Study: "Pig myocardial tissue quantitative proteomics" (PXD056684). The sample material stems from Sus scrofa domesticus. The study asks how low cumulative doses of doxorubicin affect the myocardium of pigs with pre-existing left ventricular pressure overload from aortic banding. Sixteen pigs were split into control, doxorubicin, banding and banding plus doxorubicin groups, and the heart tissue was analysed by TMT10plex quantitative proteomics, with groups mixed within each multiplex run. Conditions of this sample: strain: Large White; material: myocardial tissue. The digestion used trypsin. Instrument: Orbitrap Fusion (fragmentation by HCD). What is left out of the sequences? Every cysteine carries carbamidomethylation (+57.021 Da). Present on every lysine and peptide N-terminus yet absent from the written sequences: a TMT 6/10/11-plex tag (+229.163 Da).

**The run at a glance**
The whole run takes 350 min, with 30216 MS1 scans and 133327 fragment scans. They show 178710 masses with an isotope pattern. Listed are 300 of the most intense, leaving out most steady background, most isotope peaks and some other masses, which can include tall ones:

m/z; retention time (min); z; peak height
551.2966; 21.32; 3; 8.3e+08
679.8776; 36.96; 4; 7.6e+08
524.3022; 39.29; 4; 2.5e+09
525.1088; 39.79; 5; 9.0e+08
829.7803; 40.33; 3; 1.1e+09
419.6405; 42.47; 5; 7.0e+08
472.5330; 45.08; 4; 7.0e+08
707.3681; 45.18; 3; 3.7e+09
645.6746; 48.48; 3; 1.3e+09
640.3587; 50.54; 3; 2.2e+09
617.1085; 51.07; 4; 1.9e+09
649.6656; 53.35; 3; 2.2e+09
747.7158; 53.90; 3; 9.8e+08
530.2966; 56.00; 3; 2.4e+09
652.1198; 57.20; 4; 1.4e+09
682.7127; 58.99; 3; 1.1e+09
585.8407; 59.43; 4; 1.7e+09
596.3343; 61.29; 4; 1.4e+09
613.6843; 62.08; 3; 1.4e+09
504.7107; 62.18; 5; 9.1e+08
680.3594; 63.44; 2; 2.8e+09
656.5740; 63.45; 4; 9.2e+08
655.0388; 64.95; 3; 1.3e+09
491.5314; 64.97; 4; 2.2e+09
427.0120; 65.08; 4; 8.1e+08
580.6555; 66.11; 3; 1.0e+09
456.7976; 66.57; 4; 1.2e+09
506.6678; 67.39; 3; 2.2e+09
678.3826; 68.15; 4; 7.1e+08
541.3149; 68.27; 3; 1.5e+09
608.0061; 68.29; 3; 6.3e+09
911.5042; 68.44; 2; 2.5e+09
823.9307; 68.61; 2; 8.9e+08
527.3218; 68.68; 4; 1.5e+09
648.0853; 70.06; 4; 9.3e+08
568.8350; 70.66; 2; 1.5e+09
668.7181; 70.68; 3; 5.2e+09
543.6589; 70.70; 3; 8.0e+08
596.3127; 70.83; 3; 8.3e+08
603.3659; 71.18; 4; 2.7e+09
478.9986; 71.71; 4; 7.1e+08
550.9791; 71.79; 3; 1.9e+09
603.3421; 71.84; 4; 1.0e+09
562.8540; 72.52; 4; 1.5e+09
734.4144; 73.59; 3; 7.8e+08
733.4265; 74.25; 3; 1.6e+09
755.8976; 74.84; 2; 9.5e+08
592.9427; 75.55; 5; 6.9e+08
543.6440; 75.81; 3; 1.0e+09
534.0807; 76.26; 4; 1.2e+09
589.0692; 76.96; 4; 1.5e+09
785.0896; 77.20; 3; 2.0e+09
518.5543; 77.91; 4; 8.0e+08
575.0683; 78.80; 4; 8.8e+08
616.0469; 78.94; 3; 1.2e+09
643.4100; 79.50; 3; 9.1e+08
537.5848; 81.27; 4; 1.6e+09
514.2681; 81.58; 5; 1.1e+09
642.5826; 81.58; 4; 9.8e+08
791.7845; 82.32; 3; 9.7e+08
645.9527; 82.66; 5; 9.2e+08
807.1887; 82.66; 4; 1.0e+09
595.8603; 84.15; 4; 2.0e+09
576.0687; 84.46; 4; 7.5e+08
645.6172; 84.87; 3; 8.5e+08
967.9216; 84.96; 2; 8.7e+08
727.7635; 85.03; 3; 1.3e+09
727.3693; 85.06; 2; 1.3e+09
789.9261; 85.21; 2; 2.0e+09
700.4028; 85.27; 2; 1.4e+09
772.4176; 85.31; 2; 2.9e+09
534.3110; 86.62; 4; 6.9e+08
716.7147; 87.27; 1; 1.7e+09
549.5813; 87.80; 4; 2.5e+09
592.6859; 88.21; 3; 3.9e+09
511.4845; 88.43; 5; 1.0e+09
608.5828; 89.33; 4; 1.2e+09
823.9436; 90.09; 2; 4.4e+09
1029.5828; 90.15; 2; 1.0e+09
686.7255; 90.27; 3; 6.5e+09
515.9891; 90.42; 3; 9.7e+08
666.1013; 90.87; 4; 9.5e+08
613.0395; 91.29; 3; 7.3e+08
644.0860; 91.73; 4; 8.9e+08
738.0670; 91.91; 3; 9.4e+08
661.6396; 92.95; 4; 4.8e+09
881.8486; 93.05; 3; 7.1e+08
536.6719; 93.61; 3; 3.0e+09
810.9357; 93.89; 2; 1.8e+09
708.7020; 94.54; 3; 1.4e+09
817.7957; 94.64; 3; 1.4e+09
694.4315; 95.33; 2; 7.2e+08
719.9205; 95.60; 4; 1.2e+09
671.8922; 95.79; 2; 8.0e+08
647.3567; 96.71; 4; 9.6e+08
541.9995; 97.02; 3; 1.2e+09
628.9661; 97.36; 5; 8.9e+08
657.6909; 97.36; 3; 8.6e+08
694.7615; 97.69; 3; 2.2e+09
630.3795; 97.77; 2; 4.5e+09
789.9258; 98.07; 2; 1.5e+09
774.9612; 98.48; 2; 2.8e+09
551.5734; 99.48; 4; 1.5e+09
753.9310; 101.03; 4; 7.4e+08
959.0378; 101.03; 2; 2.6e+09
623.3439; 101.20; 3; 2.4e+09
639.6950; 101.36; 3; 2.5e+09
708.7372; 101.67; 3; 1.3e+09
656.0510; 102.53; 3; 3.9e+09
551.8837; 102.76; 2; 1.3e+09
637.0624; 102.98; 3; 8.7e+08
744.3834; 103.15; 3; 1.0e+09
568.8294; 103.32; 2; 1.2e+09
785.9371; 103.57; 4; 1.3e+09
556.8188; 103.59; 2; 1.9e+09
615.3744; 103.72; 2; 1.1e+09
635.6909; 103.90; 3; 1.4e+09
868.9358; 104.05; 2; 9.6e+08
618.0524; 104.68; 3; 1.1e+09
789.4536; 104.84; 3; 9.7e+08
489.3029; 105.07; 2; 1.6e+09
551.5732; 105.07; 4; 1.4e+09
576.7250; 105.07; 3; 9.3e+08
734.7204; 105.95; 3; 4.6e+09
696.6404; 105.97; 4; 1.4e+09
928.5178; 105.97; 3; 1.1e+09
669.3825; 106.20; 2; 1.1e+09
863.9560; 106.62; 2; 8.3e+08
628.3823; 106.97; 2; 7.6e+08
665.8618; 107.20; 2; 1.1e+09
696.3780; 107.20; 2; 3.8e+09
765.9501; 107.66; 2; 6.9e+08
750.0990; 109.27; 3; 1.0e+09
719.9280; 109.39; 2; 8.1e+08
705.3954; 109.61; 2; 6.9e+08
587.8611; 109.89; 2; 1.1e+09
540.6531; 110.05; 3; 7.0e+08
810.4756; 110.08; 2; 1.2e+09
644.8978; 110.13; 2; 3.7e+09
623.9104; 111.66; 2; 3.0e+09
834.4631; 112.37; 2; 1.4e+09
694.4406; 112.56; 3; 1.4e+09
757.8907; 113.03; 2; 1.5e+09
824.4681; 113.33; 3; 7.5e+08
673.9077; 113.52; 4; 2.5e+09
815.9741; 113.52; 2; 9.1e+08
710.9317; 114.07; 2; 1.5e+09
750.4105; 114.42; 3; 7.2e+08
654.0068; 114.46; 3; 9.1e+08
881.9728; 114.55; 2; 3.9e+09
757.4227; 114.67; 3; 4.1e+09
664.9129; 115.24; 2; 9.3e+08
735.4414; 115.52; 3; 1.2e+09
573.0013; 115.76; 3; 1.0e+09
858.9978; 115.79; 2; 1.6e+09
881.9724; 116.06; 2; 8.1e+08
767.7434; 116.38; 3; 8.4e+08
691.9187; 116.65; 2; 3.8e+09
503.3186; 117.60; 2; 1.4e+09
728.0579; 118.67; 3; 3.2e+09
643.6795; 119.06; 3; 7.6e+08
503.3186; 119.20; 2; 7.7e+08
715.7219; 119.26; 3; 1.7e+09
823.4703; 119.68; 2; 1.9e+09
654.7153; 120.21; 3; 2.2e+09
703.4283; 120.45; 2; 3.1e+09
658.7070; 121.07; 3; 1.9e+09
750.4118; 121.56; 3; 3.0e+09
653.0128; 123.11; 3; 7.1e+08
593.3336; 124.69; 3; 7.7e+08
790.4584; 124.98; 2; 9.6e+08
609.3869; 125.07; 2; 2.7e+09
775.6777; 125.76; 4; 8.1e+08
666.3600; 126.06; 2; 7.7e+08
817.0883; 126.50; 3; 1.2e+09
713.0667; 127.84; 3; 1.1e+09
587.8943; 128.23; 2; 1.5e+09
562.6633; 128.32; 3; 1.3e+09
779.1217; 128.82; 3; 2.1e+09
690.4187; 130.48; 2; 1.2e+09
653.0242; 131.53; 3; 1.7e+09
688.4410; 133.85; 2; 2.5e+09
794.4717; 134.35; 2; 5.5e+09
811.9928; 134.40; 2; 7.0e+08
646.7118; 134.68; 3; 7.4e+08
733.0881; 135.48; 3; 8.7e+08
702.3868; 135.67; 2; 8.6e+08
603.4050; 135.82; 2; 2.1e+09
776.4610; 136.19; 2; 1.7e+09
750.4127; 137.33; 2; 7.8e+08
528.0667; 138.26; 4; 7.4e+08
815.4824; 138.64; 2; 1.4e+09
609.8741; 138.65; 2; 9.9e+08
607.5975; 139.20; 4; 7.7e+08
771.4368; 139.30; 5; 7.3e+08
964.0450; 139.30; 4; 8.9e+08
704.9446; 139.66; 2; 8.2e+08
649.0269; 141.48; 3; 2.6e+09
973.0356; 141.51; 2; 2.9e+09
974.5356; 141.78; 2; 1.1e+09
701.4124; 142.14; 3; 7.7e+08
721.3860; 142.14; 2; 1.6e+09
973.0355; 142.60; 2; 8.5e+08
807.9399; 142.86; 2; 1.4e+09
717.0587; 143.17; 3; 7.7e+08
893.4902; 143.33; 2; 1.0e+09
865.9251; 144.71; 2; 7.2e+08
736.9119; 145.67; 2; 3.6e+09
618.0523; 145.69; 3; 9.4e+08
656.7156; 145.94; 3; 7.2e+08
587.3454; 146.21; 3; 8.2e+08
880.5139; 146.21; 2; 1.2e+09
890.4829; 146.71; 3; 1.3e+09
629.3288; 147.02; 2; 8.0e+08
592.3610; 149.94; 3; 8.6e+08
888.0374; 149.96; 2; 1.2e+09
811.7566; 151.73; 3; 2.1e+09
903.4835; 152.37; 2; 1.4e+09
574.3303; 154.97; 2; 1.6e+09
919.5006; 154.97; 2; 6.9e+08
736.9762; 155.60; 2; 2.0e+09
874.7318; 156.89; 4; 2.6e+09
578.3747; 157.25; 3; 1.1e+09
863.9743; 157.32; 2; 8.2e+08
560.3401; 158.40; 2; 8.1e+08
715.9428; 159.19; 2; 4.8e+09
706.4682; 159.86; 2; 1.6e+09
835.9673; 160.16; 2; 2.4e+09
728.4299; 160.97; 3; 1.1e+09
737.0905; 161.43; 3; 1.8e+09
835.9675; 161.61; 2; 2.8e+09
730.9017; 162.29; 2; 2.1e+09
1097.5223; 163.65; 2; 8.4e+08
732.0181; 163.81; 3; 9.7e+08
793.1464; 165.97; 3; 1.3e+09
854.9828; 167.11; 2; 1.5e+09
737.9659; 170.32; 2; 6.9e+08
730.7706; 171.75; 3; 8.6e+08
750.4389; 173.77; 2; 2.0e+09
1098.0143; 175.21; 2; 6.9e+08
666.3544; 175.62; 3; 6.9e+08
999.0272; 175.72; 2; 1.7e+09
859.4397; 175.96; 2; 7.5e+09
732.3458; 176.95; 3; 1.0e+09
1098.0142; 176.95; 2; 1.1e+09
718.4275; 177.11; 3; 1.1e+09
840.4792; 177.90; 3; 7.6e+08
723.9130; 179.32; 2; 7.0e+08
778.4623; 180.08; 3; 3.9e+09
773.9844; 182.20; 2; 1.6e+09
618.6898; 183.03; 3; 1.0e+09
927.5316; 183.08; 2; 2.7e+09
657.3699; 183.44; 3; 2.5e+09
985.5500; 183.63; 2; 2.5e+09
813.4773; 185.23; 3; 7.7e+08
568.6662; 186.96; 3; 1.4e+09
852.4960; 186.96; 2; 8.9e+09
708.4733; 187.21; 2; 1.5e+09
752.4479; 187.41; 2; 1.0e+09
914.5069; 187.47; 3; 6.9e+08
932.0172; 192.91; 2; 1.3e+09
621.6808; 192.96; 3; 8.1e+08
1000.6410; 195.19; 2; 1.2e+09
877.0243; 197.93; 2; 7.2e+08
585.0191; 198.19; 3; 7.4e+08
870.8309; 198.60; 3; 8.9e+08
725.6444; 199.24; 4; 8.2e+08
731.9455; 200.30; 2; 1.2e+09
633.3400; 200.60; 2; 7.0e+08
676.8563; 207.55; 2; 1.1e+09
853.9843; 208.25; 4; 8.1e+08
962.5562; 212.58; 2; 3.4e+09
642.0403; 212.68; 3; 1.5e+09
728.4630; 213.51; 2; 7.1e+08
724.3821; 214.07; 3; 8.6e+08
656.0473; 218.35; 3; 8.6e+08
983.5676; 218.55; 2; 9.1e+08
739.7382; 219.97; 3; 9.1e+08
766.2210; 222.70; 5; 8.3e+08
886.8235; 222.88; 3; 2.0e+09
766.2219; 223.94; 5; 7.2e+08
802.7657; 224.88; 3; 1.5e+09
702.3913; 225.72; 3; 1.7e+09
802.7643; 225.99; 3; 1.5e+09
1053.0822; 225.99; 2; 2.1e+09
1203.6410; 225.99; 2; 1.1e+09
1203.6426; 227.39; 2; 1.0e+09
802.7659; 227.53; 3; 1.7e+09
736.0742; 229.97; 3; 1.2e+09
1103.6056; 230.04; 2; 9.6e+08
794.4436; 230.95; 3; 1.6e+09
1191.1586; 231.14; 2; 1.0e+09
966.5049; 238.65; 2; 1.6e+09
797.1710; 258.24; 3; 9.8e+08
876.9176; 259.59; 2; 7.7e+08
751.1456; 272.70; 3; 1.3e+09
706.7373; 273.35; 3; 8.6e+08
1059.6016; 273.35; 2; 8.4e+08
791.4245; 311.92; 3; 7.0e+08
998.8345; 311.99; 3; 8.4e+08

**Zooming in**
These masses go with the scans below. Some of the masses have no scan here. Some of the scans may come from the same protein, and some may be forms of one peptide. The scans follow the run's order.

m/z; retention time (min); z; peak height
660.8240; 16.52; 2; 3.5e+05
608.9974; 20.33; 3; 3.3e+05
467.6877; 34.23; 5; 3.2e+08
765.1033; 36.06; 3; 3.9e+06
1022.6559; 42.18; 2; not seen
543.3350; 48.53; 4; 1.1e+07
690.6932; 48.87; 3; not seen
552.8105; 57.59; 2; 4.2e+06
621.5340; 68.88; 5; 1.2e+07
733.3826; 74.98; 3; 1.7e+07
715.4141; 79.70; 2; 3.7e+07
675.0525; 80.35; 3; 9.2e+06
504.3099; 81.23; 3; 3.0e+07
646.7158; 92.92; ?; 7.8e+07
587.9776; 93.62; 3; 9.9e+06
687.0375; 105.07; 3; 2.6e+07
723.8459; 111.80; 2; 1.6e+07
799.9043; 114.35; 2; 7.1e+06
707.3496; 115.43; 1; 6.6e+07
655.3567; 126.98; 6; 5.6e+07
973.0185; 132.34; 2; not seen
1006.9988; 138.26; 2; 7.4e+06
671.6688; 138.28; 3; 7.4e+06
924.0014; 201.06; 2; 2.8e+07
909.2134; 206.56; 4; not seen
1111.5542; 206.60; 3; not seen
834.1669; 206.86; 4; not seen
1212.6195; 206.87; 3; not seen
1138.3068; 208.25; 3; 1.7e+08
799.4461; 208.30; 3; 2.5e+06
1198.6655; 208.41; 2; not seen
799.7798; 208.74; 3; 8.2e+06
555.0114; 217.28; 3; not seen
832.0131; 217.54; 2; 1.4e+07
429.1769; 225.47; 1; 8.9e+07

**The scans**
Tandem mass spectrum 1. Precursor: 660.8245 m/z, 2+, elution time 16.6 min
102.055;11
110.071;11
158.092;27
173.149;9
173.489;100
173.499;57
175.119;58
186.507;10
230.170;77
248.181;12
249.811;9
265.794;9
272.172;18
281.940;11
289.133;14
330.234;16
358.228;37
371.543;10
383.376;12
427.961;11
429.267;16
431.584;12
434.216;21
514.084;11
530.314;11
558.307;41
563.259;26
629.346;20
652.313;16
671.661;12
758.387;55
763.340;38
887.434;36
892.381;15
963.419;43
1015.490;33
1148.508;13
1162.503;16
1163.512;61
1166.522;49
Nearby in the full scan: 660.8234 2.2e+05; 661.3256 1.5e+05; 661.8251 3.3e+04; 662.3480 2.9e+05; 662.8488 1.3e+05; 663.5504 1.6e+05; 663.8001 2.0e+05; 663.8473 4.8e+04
Proposed peptides: {"QAEAEEQMR": "99%"}
Ion assignments: 230.170: whole tag | 175.119: y_1 | 758.387: b_5 | 963.419: y_8 | 558.307: b_3 | 763.340: y_6 | 358.228: b_1 | 887.434: b_6 | 1015.490: b_7 | 158.092: y_1-NH3 | 563.259: y_4 | 434.216: y_3 | 629.346: b_4 | 652.313: p-NH3++ | 330.234: a_1 | 429.267: b_2 | 892.381: y_7 | 289.133: y_2-NH3 | 530.314: a_3 | 102.055: imm E

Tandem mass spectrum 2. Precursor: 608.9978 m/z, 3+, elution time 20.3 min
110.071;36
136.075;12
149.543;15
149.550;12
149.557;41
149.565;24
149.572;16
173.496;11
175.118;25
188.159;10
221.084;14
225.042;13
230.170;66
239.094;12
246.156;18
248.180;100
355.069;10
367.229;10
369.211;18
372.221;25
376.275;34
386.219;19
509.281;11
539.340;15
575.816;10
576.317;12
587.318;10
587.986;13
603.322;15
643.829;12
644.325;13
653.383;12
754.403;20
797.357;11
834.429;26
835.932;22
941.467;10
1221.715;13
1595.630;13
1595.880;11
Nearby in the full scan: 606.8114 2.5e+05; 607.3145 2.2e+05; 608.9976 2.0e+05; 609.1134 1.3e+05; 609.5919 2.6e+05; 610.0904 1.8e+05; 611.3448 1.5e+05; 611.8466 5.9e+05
Proposed peptides: {"QRQEICQNYK": "99%"}
Ion assignments: 230.170: whole tag | 376.275: y_1 | 754.403: b_4-NH3 | 386.219: b_4++ | 603.322: p-NH3+++ | 539.340: y_2 | 644.325: b_8++ M+1 | 643.829: b_8++ | 653.383: y_3 | 136.075: imm Y | 941.467: y_5

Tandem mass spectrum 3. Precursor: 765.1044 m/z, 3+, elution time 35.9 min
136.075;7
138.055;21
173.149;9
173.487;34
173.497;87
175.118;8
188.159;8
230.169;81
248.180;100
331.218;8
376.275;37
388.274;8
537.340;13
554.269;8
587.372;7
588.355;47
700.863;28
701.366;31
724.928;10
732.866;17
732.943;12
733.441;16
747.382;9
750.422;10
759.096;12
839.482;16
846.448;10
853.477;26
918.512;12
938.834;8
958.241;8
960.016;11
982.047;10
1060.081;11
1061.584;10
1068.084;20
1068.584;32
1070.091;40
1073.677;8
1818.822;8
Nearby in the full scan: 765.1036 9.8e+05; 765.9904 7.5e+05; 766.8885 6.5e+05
Proposed peptides: {"TQNSSVSTSVQKPDK": "90%"}
Ion assignments: 230.169: whole tag | 588.355: y_3 | 376.275: y_1 | 853.477: b_12++ | 537.340: y_5++ | 759.096: p-H2O+++ | 982.047: y_14++ | 846.448: b_6 | 747.382: b_5 | 331.218: b_1 | 1073.677: y_5

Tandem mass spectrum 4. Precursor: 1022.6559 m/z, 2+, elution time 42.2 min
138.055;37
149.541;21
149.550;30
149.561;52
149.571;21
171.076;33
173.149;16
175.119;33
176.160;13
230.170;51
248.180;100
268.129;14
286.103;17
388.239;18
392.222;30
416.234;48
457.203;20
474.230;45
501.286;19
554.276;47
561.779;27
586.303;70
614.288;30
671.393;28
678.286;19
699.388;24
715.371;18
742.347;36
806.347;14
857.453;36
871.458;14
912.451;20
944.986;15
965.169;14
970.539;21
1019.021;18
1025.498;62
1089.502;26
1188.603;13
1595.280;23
Proposed peptides: {"ASEPISLKNLKR selected as M+1": "40%"}
Ion assignments: 230.170: whole tag | 175.119: y_1 | 388.239: b_2

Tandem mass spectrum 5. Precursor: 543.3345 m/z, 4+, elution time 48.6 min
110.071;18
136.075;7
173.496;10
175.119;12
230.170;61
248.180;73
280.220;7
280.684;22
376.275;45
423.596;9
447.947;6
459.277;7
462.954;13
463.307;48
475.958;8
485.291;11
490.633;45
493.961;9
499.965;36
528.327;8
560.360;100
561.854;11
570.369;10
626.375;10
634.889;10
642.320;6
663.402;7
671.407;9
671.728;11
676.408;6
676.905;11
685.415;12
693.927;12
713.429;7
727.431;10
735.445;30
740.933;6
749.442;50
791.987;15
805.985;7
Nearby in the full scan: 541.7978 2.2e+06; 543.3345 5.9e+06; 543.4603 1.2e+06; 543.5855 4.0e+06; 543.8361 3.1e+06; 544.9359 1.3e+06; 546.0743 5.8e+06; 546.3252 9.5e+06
Proposed peptides: {"KAPLRDETQLPSK": "99%"}
Ion assignments: 560.360: y_3 | 230.170: whole tag | 749.442: b_9++ | 463.307: y_2 | 376.275: y_1 | 499.965: b_9+++ | 280.684: y_3++ | 685.415: b_8++ | 561.854: b_6-NH3++ | 676.905: b_8-NH3++ | 626.375: b_7-NH3++ | 570.369: b_6++ | 634.889: b_7++ | 423.596: b_7+++ | 805.985: b_10++ | 676.408: b_8-H2O++ | 740.933: b_9-NH3++

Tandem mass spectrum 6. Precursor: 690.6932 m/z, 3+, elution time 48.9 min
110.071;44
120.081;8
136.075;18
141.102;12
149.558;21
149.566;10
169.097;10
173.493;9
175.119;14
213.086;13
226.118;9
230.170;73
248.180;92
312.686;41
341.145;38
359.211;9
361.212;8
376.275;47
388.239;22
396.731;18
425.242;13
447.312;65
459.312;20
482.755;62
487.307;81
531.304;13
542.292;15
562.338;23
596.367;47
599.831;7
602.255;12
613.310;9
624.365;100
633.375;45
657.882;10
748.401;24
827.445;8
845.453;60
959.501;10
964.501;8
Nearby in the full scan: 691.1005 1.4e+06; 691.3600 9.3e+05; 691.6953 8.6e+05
Proposed peptides: {"GTVHPAGDFNPDADAK": "99%"}
Ion assignments: 624.365: b_4 | 487.307: b_3 | 230.170: whole tag | 447.312: y_2 | 482.755: b_8++ | 845.453: y_6 | 596.367: a_4 | 376.275: y_1 | 633.375: y_4 | 110.071: imm H | 312.686: b_4++ | 341.145: internal PAGD | 748.401: y_5 | 562.338: y_3 | 388.239: b_2 | 459.312: a_3 | 396.731: b_6++ | 425.242: b_7++ | 213.086: internal PD | 141.102: internal PA-CO | 602.255: internal PAGDFN | 169.097: internal PA | 959.501: y_7 | 226.118: internal PAG | 613.310: b_10++ | 964.501: b_8 | 827.445: y_6-H2O | 120.081: imm F | 361.212: b_5++

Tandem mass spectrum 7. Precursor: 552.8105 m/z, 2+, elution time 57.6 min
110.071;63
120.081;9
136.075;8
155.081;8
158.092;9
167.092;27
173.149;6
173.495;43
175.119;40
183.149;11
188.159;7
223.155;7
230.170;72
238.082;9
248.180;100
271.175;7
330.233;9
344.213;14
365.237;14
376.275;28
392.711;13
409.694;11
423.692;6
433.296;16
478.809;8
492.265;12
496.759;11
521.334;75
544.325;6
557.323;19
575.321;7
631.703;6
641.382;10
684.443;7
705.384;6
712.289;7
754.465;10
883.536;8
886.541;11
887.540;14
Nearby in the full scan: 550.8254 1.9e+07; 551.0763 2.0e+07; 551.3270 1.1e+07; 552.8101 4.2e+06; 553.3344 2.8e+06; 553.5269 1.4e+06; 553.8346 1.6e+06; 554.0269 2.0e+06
Proposed peptides: none found

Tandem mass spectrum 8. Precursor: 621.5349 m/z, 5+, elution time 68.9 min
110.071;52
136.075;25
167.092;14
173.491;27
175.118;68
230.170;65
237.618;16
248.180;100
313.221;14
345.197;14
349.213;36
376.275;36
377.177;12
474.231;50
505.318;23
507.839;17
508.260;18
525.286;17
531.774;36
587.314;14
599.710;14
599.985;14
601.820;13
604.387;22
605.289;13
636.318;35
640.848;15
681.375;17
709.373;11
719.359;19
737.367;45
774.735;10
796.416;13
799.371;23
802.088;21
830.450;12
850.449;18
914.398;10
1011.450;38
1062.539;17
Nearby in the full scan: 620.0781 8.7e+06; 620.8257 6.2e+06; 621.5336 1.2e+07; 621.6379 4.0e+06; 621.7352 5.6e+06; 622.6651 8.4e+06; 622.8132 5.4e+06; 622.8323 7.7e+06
Proposed peptides: {"RPVDSYDIPKREEESSGLLPSDR": "90%"}
Ion assignments: 175.118: y_1 | 230.170: whole tag | 474.231: y_4 | 349.213: b_4++ | 531.774: b_7++ | 136.075: imm Y | 802.088: b_17+++ | 1062.539: b_7 | 681.375: y_16+++ | 237.618: y_4++ | 587.314: y_5 | 377.177: y_3

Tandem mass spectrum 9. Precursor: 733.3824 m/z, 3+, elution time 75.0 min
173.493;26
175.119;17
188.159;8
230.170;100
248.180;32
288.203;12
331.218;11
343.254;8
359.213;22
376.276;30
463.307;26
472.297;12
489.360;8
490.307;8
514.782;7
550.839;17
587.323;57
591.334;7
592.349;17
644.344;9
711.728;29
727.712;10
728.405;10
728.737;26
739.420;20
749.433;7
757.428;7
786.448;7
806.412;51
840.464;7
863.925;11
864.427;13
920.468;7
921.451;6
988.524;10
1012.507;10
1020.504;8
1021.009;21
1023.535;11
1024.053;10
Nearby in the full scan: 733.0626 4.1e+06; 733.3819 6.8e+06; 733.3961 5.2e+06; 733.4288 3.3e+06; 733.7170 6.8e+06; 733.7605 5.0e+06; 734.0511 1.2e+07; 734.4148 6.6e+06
Proposed peptides: {"EIN[Deamidated]GIRDESNTFESK": "99%"}
Ion assignments: 230.170: whole tag | 587.323: b_3 | 806.412: y_12++ | 376.276: y_1 | 463.307: y_2 | 359.213: b_1 | 739.420: y_4 | 592.349: y_3 | 864.427: y_13++ M+1 | 472.297: b_2 | 1023.535: y_7-H2O | 331.218: a_1 | 863.925: y_13++ | 727.712: p-NH3+++ | 644.344: b_4 | 840.464: y_5 | 514.782: b_7++ | 920.468: y_14++ | 757.428: b_5

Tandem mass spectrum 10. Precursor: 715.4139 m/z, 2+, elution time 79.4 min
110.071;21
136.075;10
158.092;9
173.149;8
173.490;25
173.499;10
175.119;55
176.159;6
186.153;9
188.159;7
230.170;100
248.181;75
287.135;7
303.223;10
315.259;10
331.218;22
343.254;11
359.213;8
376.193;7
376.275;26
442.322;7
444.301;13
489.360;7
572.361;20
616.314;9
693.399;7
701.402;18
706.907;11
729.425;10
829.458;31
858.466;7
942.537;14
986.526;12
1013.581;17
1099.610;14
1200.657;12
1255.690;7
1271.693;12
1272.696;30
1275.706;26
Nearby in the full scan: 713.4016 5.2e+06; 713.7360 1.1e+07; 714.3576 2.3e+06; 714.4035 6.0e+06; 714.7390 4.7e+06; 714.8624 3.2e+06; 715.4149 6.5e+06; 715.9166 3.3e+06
Proposed peptides: {"TLQEQLALER": "99%"}
Ion assignments: 230.170: whole tag | 175.119: y_1 | 829.458: b_5 | 331.218: b_1 | 572.361: b_3 | 701.402: b_4 | 1013.581: b_7 | 942.537: b_6 | 1099.610: y_9 | 444.301: b_2 | 986.526: y_8 | 729.425: y_6 | 303.223: a_1 | 158.092: y_1-NH3 | 858.466: y_7 | 287.135: y_2-NH3

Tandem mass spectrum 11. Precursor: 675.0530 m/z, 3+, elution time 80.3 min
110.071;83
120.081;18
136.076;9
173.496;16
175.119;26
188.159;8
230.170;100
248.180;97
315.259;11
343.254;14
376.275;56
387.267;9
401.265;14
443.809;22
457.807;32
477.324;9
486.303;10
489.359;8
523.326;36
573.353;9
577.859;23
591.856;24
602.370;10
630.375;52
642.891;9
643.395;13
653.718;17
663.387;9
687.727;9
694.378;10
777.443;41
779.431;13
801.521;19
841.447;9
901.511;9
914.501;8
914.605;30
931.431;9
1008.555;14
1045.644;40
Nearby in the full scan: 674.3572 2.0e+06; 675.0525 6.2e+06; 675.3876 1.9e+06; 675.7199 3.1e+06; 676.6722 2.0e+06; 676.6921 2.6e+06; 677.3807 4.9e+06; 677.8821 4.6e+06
Proposed peptides: unidentified

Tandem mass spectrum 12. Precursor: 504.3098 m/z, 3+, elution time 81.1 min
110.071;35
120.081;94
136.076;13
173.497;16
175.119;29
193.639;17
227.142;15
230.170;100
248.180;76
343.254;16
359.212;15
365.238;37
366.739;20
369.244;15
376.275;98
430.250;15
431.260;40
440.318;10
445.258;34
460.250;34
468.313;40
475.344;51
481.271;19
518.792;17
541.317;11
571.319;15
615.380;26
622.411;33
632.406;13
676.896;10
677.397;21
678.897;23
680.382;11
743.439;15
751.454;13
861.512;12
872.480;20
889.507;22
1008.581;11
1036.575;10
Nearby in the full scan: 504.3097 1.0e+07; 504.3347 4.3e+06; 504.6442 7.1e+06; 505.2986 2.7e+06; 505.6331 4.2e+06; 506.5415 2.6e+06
Proposed peptides: {"RVFQEFVK": "99%"}
Ion assignments: 230.170: whole tag | 376.275: y_1 | 120.081: imm F | 475.344: y_2 | 468.313: b_2-NH3 | 445.258: b_5++ | 622.411: y_3 | 615.380: b_3-NH3 | 889.507: b_5 | 872.480: b_5-NH3 | 518.792: b_6++ | 193.639: b_1++ | 743.439: b_4-NH3 | 632.406: b_3 | 751.454: y_4 | 861.512: a_5 | 1008.581: a_6 | 1036.575: b_6

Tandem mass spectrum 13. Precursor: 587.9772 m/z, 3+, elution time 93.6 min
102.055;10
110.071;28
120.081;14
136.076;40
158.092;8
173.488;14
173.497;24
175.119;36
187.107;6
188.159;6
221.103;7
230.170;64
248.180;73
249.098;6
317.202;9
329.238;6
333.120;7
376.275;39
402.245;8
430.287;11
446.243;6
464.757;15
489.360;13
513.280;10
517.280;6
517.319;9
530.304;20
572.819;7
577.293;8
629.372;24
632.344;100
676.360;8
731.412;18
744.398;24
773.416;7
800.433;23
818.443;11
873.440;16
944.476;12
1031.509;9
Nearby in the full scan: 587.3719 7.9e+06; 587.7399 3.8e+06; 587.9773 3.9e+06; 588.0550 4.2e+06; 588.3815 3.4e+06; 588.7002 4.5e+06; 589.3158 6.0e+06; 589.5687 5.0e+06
Proposed peptides: {"SLSDVSAEDVQNLR": "99%"}
Ion assignments: 632.344: b_4 | 230.170: whole tag | 175.119: y_1 | 744.398: y_6 | 629.372: y_5 | 800.433: b_6-H2O | 530.304: y_4 | 731.412: b_5 | 873.440: y_7 | 944.476: y_8 | 818.443: b_6 | 430.287: b_2 | 102.055: imm E | 513.280: y_4-NH3 | 1031.509: y_9 | 517.319: b_3 | 317.202: b_1 | 402.245: y_3 | 158.092: y_1-NH3 | 187.107: internal VS

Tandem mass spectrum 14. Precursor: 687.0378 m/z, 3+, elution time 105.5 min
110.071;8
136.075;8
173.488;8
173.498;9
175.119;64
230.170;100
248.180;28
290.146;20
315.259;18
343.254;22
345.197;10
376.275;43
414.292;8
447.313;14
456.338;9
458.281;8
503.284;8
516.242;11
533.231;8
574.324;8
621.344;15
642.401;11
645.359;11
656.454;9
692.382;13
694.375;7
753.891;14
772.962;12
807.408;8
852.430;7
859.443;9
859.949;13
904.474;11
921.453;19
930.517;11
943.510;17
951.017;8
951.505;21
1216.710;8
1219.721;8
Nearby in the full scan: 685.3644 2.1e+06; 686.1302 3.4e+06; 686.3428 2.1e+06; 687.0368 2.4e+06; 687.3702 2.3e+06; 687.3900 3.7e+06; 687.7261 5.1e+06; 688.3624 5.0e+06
Proposed peptides: {"ILISLATGNREEGGEDR": "90%"}
Ion assignments: 230.170: whole tag | 175.119: y_1 | 343.254: b_1 | 290.146: y_2 | 315.259: a_1 | 456.338: b_2 | 656.454: b_4 | 533.231: y_5

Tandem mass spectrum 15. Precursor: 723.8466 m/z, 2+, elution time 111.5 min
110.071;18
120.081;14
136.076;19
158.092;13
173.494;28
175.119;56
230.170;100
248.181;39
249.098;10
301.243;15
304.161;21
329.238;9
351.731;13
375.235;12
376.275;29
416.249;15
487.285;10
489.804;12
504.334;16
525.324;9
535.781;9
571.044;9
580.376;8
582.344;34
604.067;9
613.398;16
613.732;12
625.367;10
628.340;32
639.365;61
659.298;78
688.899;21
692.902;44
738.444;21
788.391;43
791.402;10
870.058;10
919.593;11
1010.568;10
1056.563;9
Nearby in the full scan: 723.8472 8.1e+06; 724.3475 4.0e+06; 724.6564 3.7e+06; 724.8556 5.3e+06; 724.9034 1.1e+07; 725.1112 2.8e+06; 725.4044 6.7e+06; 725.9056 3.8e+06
Proposed peptides: {"WAWDPEEER": "99%"}
Ion assignments: 230.170: whole tag | 659.298: y_5 | 175.119: y_1 | 788.391: b_4 | 304.161: y_2 | 416.249: b_1 | 158.092: y_1-NH3 | 487.285: b_2

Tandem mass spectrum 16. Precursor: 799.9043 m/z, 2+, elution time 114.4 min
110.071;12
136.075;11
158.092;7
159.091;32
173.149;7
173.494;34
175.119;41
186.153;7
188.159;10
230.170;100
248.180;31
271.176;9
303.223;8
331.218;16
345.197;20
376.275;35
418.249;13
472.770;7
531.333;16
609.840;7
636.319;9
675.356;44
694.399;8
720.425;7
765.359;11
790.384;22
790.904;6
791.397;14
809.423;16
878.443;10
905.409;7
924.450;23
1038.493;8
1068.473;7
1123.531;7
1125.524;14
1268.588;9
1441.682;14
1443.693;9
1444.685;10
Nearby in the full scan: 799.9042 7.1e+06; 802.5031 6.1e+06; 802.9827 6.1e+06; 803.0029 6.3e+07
Proposed peptides: {"TSLYDDNSWIR": "99%"}
Ion assignments: 230.170: whole tag | 675.356: y_5 | 175.119: y_1 | 159.091: imm W | 924.450: b_6 | 790.384: y_6 | 331.218: b_1 | 809.423: b_5 | 531.333: b_3 | 1125.524: b_8 | 791.397: p-NH3++ | 418.249: b_2 | 136.075: imm Y | 271.176: y_2-NH3 | 1268.588: y_10 | 694.399: b_4 | 303.223: a_1 | 1038.493: b_7 | 1068.473: y_8 | 905.409: y_7 | 158.092: y_1-NH3 | 790.904: p-H2O++

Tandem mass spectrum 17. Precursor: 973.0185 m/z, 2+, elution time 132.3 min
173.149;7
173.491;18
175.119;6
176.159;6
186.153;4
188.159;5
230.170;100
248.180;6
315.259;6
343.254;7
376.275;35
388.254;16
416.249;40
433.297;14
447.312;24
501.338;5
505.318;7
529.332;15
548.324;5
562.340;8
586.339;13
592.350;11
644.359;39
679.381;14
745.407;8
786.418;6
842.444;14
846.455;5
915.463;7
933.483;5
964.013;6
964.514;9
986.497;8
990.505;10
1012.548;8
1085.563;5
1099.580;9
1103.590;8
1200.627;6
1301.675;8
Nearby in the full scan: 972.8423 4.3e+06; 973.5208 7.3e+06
Proposed peptides: {"WIDTTSGIYSSEK": "99%"}
Ion assignments: 230.170: whole tag | 416.249: b_1 | 644.359: b_3 | 376.275: y_1 | 388.254: a_1 | 529.332: b_2 | 842.444: y_5 | 679.381: y_4 | 592.350: y_3 | 990.505: b_7 | 964.514: p-H2O++ M+1 | 1099.580: y_8 | 745.407: b_4 | 1012.548: y_7 | 1301.675: y_10 | 1103.590: b_8 | 505.318: y_2 | 1200.627: y_9 | 964.013: p-H2O++ | 846.455: b_5 | 501.338: a_2 | 933.483: b_6

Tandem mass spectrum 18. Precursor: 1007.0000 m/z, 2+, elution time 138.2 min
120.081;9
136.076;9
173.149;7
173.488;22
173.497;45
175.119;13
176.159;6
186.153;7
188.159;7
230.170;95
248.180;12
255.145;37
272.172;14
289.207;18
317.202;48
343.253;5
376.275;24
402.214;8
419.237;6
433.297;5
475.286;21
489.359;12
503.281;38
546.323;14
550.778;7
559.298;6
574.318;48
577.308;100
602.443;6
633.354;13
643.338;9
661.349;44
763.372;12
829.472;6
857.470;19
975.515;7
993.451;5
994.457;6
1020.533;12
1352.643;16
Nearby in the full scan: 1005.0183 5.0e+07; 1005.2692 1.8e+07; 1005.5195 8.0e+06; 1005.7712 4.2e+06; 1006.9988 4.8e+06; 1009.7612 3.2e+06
Proposed peptides: {"SWASPVYTEADGTFPR": "99%"}
Ion assignments: 577.308: y_5 | 230.170: whole tag | 574.318: b_3 | 317.202: b_1 | 661.349: b_4 | 503.281: b_2 | 255.145: y_2-NH3 | 475.286: a_2 | 857.470: b_6 | 289.207: a_1 | 1352.643: y_12 | 546.323: a_3 | 272.172: y_2 | 633.354: a_4 | 175.119: y_1 | 763.372: y_7 | 1020.533: b_7 | 643.338: b_4-H2O | 120.081: imm F | 136.076: imm Y | 402.214: y_3-NH3 | 559.298: y_5-H2O | 829.472: a_6 | 419.237: y_3

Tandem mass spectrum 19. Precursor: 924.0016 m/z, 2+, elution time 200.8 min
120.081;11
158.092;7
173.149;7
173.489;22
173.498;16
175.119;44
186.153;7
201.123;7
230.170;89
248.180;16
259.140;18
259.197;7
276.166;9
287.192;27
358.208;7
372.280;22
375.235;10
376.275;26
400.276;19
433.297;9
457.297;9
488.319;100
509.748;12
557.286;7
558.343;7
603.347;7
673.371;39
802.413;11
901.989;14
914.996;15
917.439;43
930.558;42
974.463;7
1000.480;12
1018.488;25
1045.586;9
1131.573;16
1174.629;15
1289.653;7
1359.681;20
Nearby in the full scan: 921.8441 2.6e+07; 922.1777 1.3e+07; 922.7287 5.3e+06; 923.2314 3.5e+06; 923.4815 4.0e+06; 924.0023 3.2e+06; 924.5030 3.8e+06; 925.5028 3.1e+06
Proposed peptides: {"GLGTDEDTIIDIVTR": "99%"}
Ion assignments: 488.319: y_4 | 230.170: whole tag | 175.119: y_1 | 917.439: b_7 | 930.558: y_8 | 673.371: b_5 | 287.192: b_1 | 1018.488: b_8 | 372.280: a_2 | 1359.681: b_11 | 400.276: b_2 | 259.140: y_2-NH3 | 1131.573: b_9 | 914.996: p-H2O++ | 1174.629: y_10 | 1000.480: b_8-H2O | 802.413: b_6 | 375.235: y_3 | 276.166: y_2 | 457.297: b_3 | 1045.586: y_9 | 603.347: y_5 | 558.343: b_4 | 358.208: y_3-NH3 | 158.092: y_1-NH3 | 259.197: a_1 | 201.123: internal VT | 1289.653: y_11

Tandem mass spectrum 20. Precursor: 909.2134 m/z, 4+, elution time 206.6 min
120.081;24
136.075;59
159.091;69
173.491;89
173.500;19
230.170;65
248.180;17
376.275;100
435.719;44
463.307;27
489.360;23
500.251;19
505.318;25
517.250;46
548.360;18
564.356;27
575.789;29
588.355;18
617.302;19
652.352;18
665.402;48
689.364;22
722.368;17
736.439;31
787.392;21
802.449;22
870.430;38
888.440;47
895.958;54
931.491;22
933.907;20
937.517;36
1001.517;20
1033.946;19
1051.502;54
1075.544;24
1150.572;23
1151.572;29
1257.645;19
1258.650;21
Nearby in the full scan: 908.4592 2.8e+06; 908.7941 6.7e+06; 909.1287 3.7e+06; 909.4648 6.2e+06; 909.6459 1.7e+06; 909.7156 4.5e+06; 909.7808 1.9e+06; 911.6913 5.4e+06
Proposed peptides: {"EAATSLESGLSWPSPTPPFSAPSQDQATTSK": "90%"}
Ion assignments: 376.275: y_1 | 159.091: imm W | 230.170: whole tag | 895.958: y_15++ | 665.402: y_4 | 736.439: y_5 | 463.307: y_2 | 564.356: y_3 | 1075.544: b_9 | 120.081: imm F | 931.491: b_7 | 802.449: b_6 | 689.364: b_5 | 1257.645: b_11-H2O | 500.251: internal PPFSA
Probable second peptide in the scan: WGDAGATYVVESTGVFTTM[Oxidation]EK (3+, m/z 908.46): 505.318: y_2 | 652.352: y_3 | 787.392: b_6 | 888.440: b_7 | 1001.517: y_6 | 1051.502: b_8 | 1150.572: b_9 | 1258.650: y_9

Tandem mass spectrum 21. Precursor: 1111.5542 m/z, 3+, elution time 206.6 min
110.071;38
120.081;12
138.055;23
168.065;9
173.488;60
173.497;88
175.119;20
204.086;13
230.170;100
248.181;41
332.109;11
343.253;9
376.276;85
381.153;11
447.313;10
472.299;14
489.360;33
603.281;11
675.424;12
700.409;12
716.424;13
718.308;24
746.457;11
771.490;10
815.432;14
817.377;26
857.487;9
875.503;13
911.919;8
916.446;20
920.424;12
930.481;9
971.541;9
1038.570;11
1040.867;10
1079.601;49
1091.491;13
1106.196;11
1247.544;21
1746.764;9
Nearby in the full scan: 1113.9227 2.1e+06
Proposed peptides: {"EEDDVVSEDLVHQDVQDLYEAGELK": "99%"}
Ion assignments: 230.170: whole tag | 376.276: y_1 | 110.071: imm H | 489.360: y_2 | 817.377: b_5 | 718.308: b_4 | 1247.544: b_9 | 916.446: b_6 | 875.503: y_6 | 920.424: b_14++ | 675.424: y_4 | 603.281: b_3 | 332.109: internal SED | 746.457: y_5 | 1038.570: y_7 | 381.153: internal HQD | 857.487: y_6-H2O | 911.919: b_14-NH3++

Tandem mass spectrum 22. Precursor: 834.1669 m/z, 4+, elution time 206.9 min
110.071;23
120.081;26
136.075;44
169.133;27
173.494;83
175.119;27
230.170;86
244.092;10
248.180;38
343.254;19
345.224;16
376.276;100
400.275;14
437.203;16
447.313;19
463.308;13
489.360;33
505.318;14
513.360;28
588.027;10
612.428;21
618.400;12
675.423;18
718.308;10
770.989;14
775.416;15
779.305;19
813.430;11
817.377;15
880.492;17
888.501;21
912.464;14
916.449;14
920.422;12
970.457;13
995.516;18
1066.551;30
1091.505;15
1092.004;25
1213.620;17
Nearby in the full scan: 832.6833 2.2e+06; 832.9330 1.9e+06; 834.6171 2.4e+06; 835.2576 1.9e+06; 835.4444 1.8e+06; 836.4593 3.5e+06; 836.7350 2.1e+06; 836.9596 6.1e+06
Proposed peptides: {"EEDDVVSEDLVHQDVQDLYEAGELK selected as M+1": "90%"}
Ion assignments: 376.276: y_1 | 230.170: whole tag | 136.075: imm Y | 489.360: y_2 | 1092.004: b_17++ M+1 | 110.071: imm H | 675.423: y_4 | 1091.505: b_17++ | 817.377: b_5 | 916.449: b_6 | 920.422: b_14++ | 618.400: y_3 | 718.308: b_4

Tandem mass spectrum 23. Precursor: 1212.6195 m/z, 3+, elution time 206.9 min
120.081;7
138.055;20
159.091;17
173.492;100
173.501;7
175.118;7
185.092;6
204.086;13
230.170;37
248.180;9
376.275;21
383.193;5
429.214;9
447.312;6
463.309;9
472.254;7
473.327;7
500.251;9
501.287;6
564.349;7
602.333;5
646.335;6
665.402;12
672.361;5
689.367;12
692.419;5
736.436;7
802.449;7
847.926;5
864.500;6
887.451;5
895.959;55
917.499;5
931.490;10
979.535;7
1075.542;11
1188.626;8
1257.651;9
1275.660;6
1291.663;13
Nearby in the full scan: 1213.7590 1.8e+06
Proposed peptides: {"EAATSLESGLSWPSPTPPFSAPSQDQATTSK selected as M+2": "99%"}
Ion assignments: 895.959: y_15++ | 230.170: whole tag | 376.275: y_1 | 159.091: imm W | 1291.663: y_10 | 665.402: y_4 | 689.367: b_5 | 1075.542: b_9 | 931.490: b_7 | 500.251: internal PPFSA | 463.309: y_2 | 429.214: internal PPFS | 1257.651: b_11-H2O | 1188.626: b_10 | 736.436: y_5 | 564.349: y_3 | 120.081: imm F | 802.449: b_6 | 979.535: y_7 | 646.335: y_10++ | 501.287: b_3 | 185.092: internal PS | 864.500: y_6 | 1275.660: b_11 | 602.333: b_4 | 887.451: y_15-NH3++ | 383.193: internal PSPT

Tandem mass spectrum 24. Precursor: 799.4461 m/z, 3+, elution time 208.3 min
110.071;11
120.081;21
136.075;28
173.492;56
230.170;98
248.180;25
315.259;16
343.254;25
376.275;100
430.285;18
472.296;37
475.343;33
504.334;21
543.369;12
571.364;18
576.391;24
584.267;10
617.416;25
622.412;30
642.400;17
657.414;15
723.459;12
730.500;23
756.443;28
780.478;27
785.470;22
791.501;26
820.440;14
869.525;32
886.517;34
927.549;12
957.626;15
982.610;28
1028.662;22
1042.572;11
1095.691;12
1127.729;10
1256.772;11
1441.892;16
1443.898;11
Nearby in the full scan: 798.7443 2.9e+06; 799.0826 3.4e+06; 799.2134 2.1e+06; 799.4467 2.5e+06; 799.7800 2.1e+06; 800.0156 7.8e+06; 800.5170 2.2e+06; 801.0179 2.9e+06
Proposed peptides: {"ISINQTPGNSLDFGFTVK": "99%"}
Ion assignments: 376.275: y_1 | 230.170: whole tag | 886.517: b_6 | 475.343: y_2 | 780.478: y_5 | 343.254: b_1 | 576.391: y_3 | 785.470: b_5 | 120.081: imm F | 430.285: b_2 | 315.259: a_1 | 657.414: b_4 | 723.459: y_4 | 543.369: b_3 | 927.549: y_6 | 1042.572: y_7 | 584.267: internal PGNSLD
Probable second peptide in the scan: LEVANLLLQK (2+, m/z 800.02): 472.296: b_2 | 504.334: y_2 | 571.364: b_3 | 617.416: y_3 | 642.400: b_4 | 730.500: y_4 | 756.443: b_5 | 869.525: b_6 | 957.626: y_6 | 982.610: b_7 | 1028.662: y_7 | 1095.691: b_8 | 1127.729: y_8 | 1256.772: y_9

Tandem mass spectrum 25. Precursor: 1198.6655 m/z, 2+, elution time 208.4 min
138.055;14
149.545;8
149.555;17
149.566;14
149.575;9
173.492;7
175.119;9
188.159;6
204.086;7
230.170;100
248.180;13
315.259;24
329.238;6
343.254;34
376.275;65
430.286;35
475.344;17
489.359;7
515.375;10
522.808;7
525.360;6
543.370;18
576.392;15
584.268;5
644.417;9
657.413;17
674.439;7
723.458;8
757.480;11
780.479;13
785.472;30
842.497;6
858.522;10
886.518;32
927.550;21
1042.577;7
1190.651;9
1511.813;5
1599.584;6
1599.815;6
The same neutral mass as scan 24, in a different charge state and at about the same time. Shared peaks include scan 24's b_6, y_1, y_2, y_3, y_4, y_5, y_6 and y_7.
Proposed peptides: {"ISINQTPGNSLDFGFTVK": "99%"}
Ion assignments: 230.170: whole tag | 376.275: y_1 | 430.286: b_2 | 343.254: b_1 | 886.518: b_6 | 785.472: b_5 | 315.259: a_1 | 927.550: y_6 | 543.370: b_3 | 657.413: b_4 | 475.344: y_2 | 576.392: y_3 | 780.479: y_5 | 757.480: a_5 | 515.375: a_3 | 858.522: a_6 | 723.458: y_4 | 1042.577: y_7 | 1599.815: b_13-NH3 | 525.360: b_3-H2O | 584.268: internal PGNSLD

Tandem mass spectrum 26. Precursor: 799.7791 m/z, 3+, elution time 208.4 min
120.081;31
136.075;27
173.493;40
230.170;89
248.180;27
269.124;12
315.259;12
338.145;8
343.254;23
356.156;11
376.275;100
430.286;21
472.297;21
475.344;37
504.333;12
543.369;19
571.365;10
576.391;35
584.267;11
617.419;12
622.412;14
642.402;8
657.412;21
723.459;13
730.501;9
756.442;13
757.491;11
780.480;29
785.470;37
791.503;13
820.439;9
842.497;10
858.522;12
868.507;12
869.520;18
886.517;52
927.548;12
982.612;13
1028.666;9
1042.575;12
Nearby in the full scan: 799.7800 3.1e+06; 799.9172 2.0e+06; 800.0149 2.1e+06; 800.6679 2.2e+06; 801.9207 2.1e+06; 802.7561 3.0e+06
Proposed peptides: {"ISINQTPGNSLDFGFTVK selected as M+1": "98%"}
Ion assignments: 376.275: y_1 | 230.170: whole tag | 886.517: b_6 | 785.470: b_5 | 475.344: y_2 | 576.391: y_3 | 120.081: imm F | 780.480: y_5 | 343.254: b_1 | 430.286: b_2 | 657.412: b_4 | 543.369: b_3 | 723.459: y_4 | 868.507: b_6-H2O | 269.124: internal PGN | 858.522: a_6 | 927.548: y_6 | 315.259: a_1 | 1042.575: y_7 | 584.267: internal PGNSLD | 356.156: internal PGNS

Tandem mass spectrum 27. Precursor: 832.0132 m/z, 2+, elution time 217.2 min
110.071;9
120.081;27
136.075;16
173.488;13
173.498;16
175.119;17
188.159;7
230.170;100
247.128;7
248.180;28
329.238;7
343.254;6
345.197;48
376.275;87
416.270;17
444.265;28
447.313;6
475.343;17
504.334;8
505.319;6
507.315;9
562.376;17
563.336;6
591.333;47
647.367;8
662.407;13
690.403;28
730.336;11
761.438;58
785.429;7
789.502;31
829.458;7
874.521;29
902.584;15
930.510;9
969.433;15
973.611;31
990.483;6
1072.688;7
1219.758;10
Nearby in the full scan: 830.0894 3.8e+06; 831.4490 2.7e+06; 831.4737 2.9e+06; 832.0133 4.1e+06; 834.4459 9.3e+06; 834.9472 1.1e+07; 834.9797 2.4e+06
Proposed peptides: {"DVFVAIVQSVK": "99%"}
Ion assignments: 230.170: whole tag | 376.275: y_1 | 761.438: b_5 | 345.197: b_1 | 591.333: b_3 | 789.502: y_5 | 874.521: b_6 | 690.403: b_4 | 444.265: b_2 | 120.081: imm F | 475.343: y_2 | 562.376: y_3 | 416.270: a_2 | 902.584: y_6 | 662.407: a_4 | 1219.758: y_9 | 1072.688: y_8 | 563.336: a_3

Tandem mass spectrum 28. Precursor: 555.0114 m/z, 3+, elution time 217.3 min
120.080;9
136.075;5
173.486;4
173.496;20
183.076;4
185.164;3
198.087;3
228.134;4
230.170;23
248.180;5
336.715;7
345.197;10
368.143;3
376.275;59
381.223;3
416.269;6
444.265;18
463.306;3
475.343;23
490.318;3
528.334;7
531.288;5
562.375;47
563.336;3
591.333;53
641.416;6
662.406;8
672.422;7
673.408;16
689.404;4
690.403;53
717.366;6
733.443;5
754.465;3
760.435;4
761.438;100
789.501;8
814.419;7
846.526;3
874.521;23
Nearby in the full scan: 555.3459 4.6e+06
The same neutral mass as scan 27, at another charge and at about the same time. The peaks in common include that scan's b_3, b_4, b_5, b_6, y_1, y_2, y_3 and y_5.
Proposed peptides: {"DVFVAIVQSVK": "99%"}
Ion assignments: 761.438: b_5 | 376.275: y_1 | 591.333: b_3 | 690.403: b_4 | 562.375: y_3 | 230.170: whole tag | 475.343: y_2 | 874.521: b_6 | 444.265: b_2 | 673.408: y_4-NH3 | 345.197: b_1 | 120.080: imm F | 662.406: a_4 | 789.501: y_5 | 672.422: y_4-H2O | 528.334: y_8-NH3++ | 336.715: y_4-H2O++ | 416.269: a_2 | 733.443: a_5 | 228.134: internal VQ | 563.336: a_3 | 846.526: a_6

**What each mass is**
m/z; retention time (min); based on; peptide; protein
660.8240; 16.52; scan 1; QAEAEEQMR; LIM domain 7 (A0A4X1VB21)
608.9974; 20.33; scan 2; QRQEICQNYK; Annexin (A0A8D0RSK3)
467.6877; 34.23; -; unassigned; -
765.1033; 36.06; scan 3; TQNSSVSTSVQKPDK; LIM domain 7 (A0A4X1VB21)
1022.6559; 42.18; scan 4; ASEPISLKNLKR selected as M+1 (only a guess); LIM domain 7 (A0A4X1VB21), if the peptide is right
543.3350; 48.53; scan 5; KAPLRDETQLPSK; LIM domain 7 (A0A4X1VB21)
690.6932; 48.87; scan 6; GTVHPAGDFNPDADAK; Annexin (A0A8D0RSK3)
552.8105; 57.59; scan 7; unassigned; -
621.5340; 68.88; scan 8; RPVDSYDIPKREEESSGLLPSDR; LIM domain 7 (A0A4X1VB21)
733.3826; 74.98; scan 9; EIN[Deamidated]GIRDESNTFESK; LIM domain 7 (A0A4X1VB21)
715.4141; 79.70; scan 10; TLQEQLALER; LIM domain 7 (A0A4X1VB21)
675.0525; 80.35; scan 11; unassigned; -
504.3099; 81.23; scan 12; RVFQEFVK; Annexin (A0A8D0RSK3)
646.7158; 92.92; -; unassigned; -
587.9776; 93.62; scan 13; SLSDVSAEDVQNLR; LIM domain 7 (A0A4X1VB21)
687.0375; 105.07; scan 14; ILISLATGNREEGGEDR; Annexin (A0A8D0RSK3)
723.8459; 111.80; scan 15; WAWDPEEER; LIM domain 7 (A0A4X1VB21)
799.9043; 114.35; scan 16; TSLYDDNSWIR; LIM domain 7 (A0A4X1VB21)
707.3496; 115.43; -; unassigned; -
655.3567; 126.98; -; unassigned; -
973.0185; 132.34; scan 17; WIDTTSGIYSSEK; LIM domain 7 (A0A4X1VB21)
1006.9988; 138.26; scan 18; SWASPVYTEADGTFPR; a variant or close relative of LIM domain 7 (A0A4X1VB21)
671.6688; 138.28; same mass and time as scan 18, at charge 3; SWASPVYTEADGTFPR; a variant or close relative of LIM domain 7 (A0A4X1VB21)
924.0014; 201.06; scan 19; GLGTDEDTIIDIVTR; Annexin (A0A8D0RSK3)
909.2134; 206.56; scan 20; EAATSLESGLSWPSPTPPFSAPSQDQATTSK; LIM domain 7 (A0A4X1VB21)
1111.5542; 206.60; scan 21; EEDDVVSEDLVHQDVQDLYEAGELK; Annexin (A0A8D0RSK3)
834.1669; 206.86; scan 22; EEDDVVSEDLVHQDVQDLYEAGELK selected as M+1; Annexin (A0A8D0RSK3)
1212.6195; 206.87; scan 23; EAATSLESGLSWPSPTPPFSAPSQDQATTSK selected as M+2; LIM domain 7 (A0A4X1VB21)
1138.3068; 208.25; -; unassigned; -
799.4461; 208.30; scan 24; ISINQTPGNSLDFGFTVK; LIM domain 7 (A0A4X1VB21)
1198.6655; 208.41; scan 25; ISINQTPGNSLDFGFTVK; LIM domain 7 (A0A4X1VB21)
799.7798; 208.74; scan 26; ISINQTPGNSLDFGFTVK selected as M+1; LIM domain 7 (A0A4X1VB21)
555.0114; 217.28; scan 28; DVFVAIVQSVK; Annexin (A0A8D0RSK3)
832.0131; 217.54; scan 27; DVFVAIVQSVK; Annexin (A0A8D0RSK3)
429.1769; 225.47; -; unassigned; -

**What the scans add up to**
- Scans 1, 3, 5, 8, 9, 10, 13, 15, 16, 17, 18, 20, 23, 24, 25 and 26: 13 peptides of LIM domain 7 (A0A4X1VB21) or of its close relatives. Scan 4 may belong here too.
- Scans 2, 6, 12, 14, 19, 21, 22, 27 and 28: 7 peptides of Annexin (A0A8D0RSK3). These scans cover residues 57-66, 170-194, 358-373, 381-395, 503-519, 564-571 and 591-601 of its 676 residues.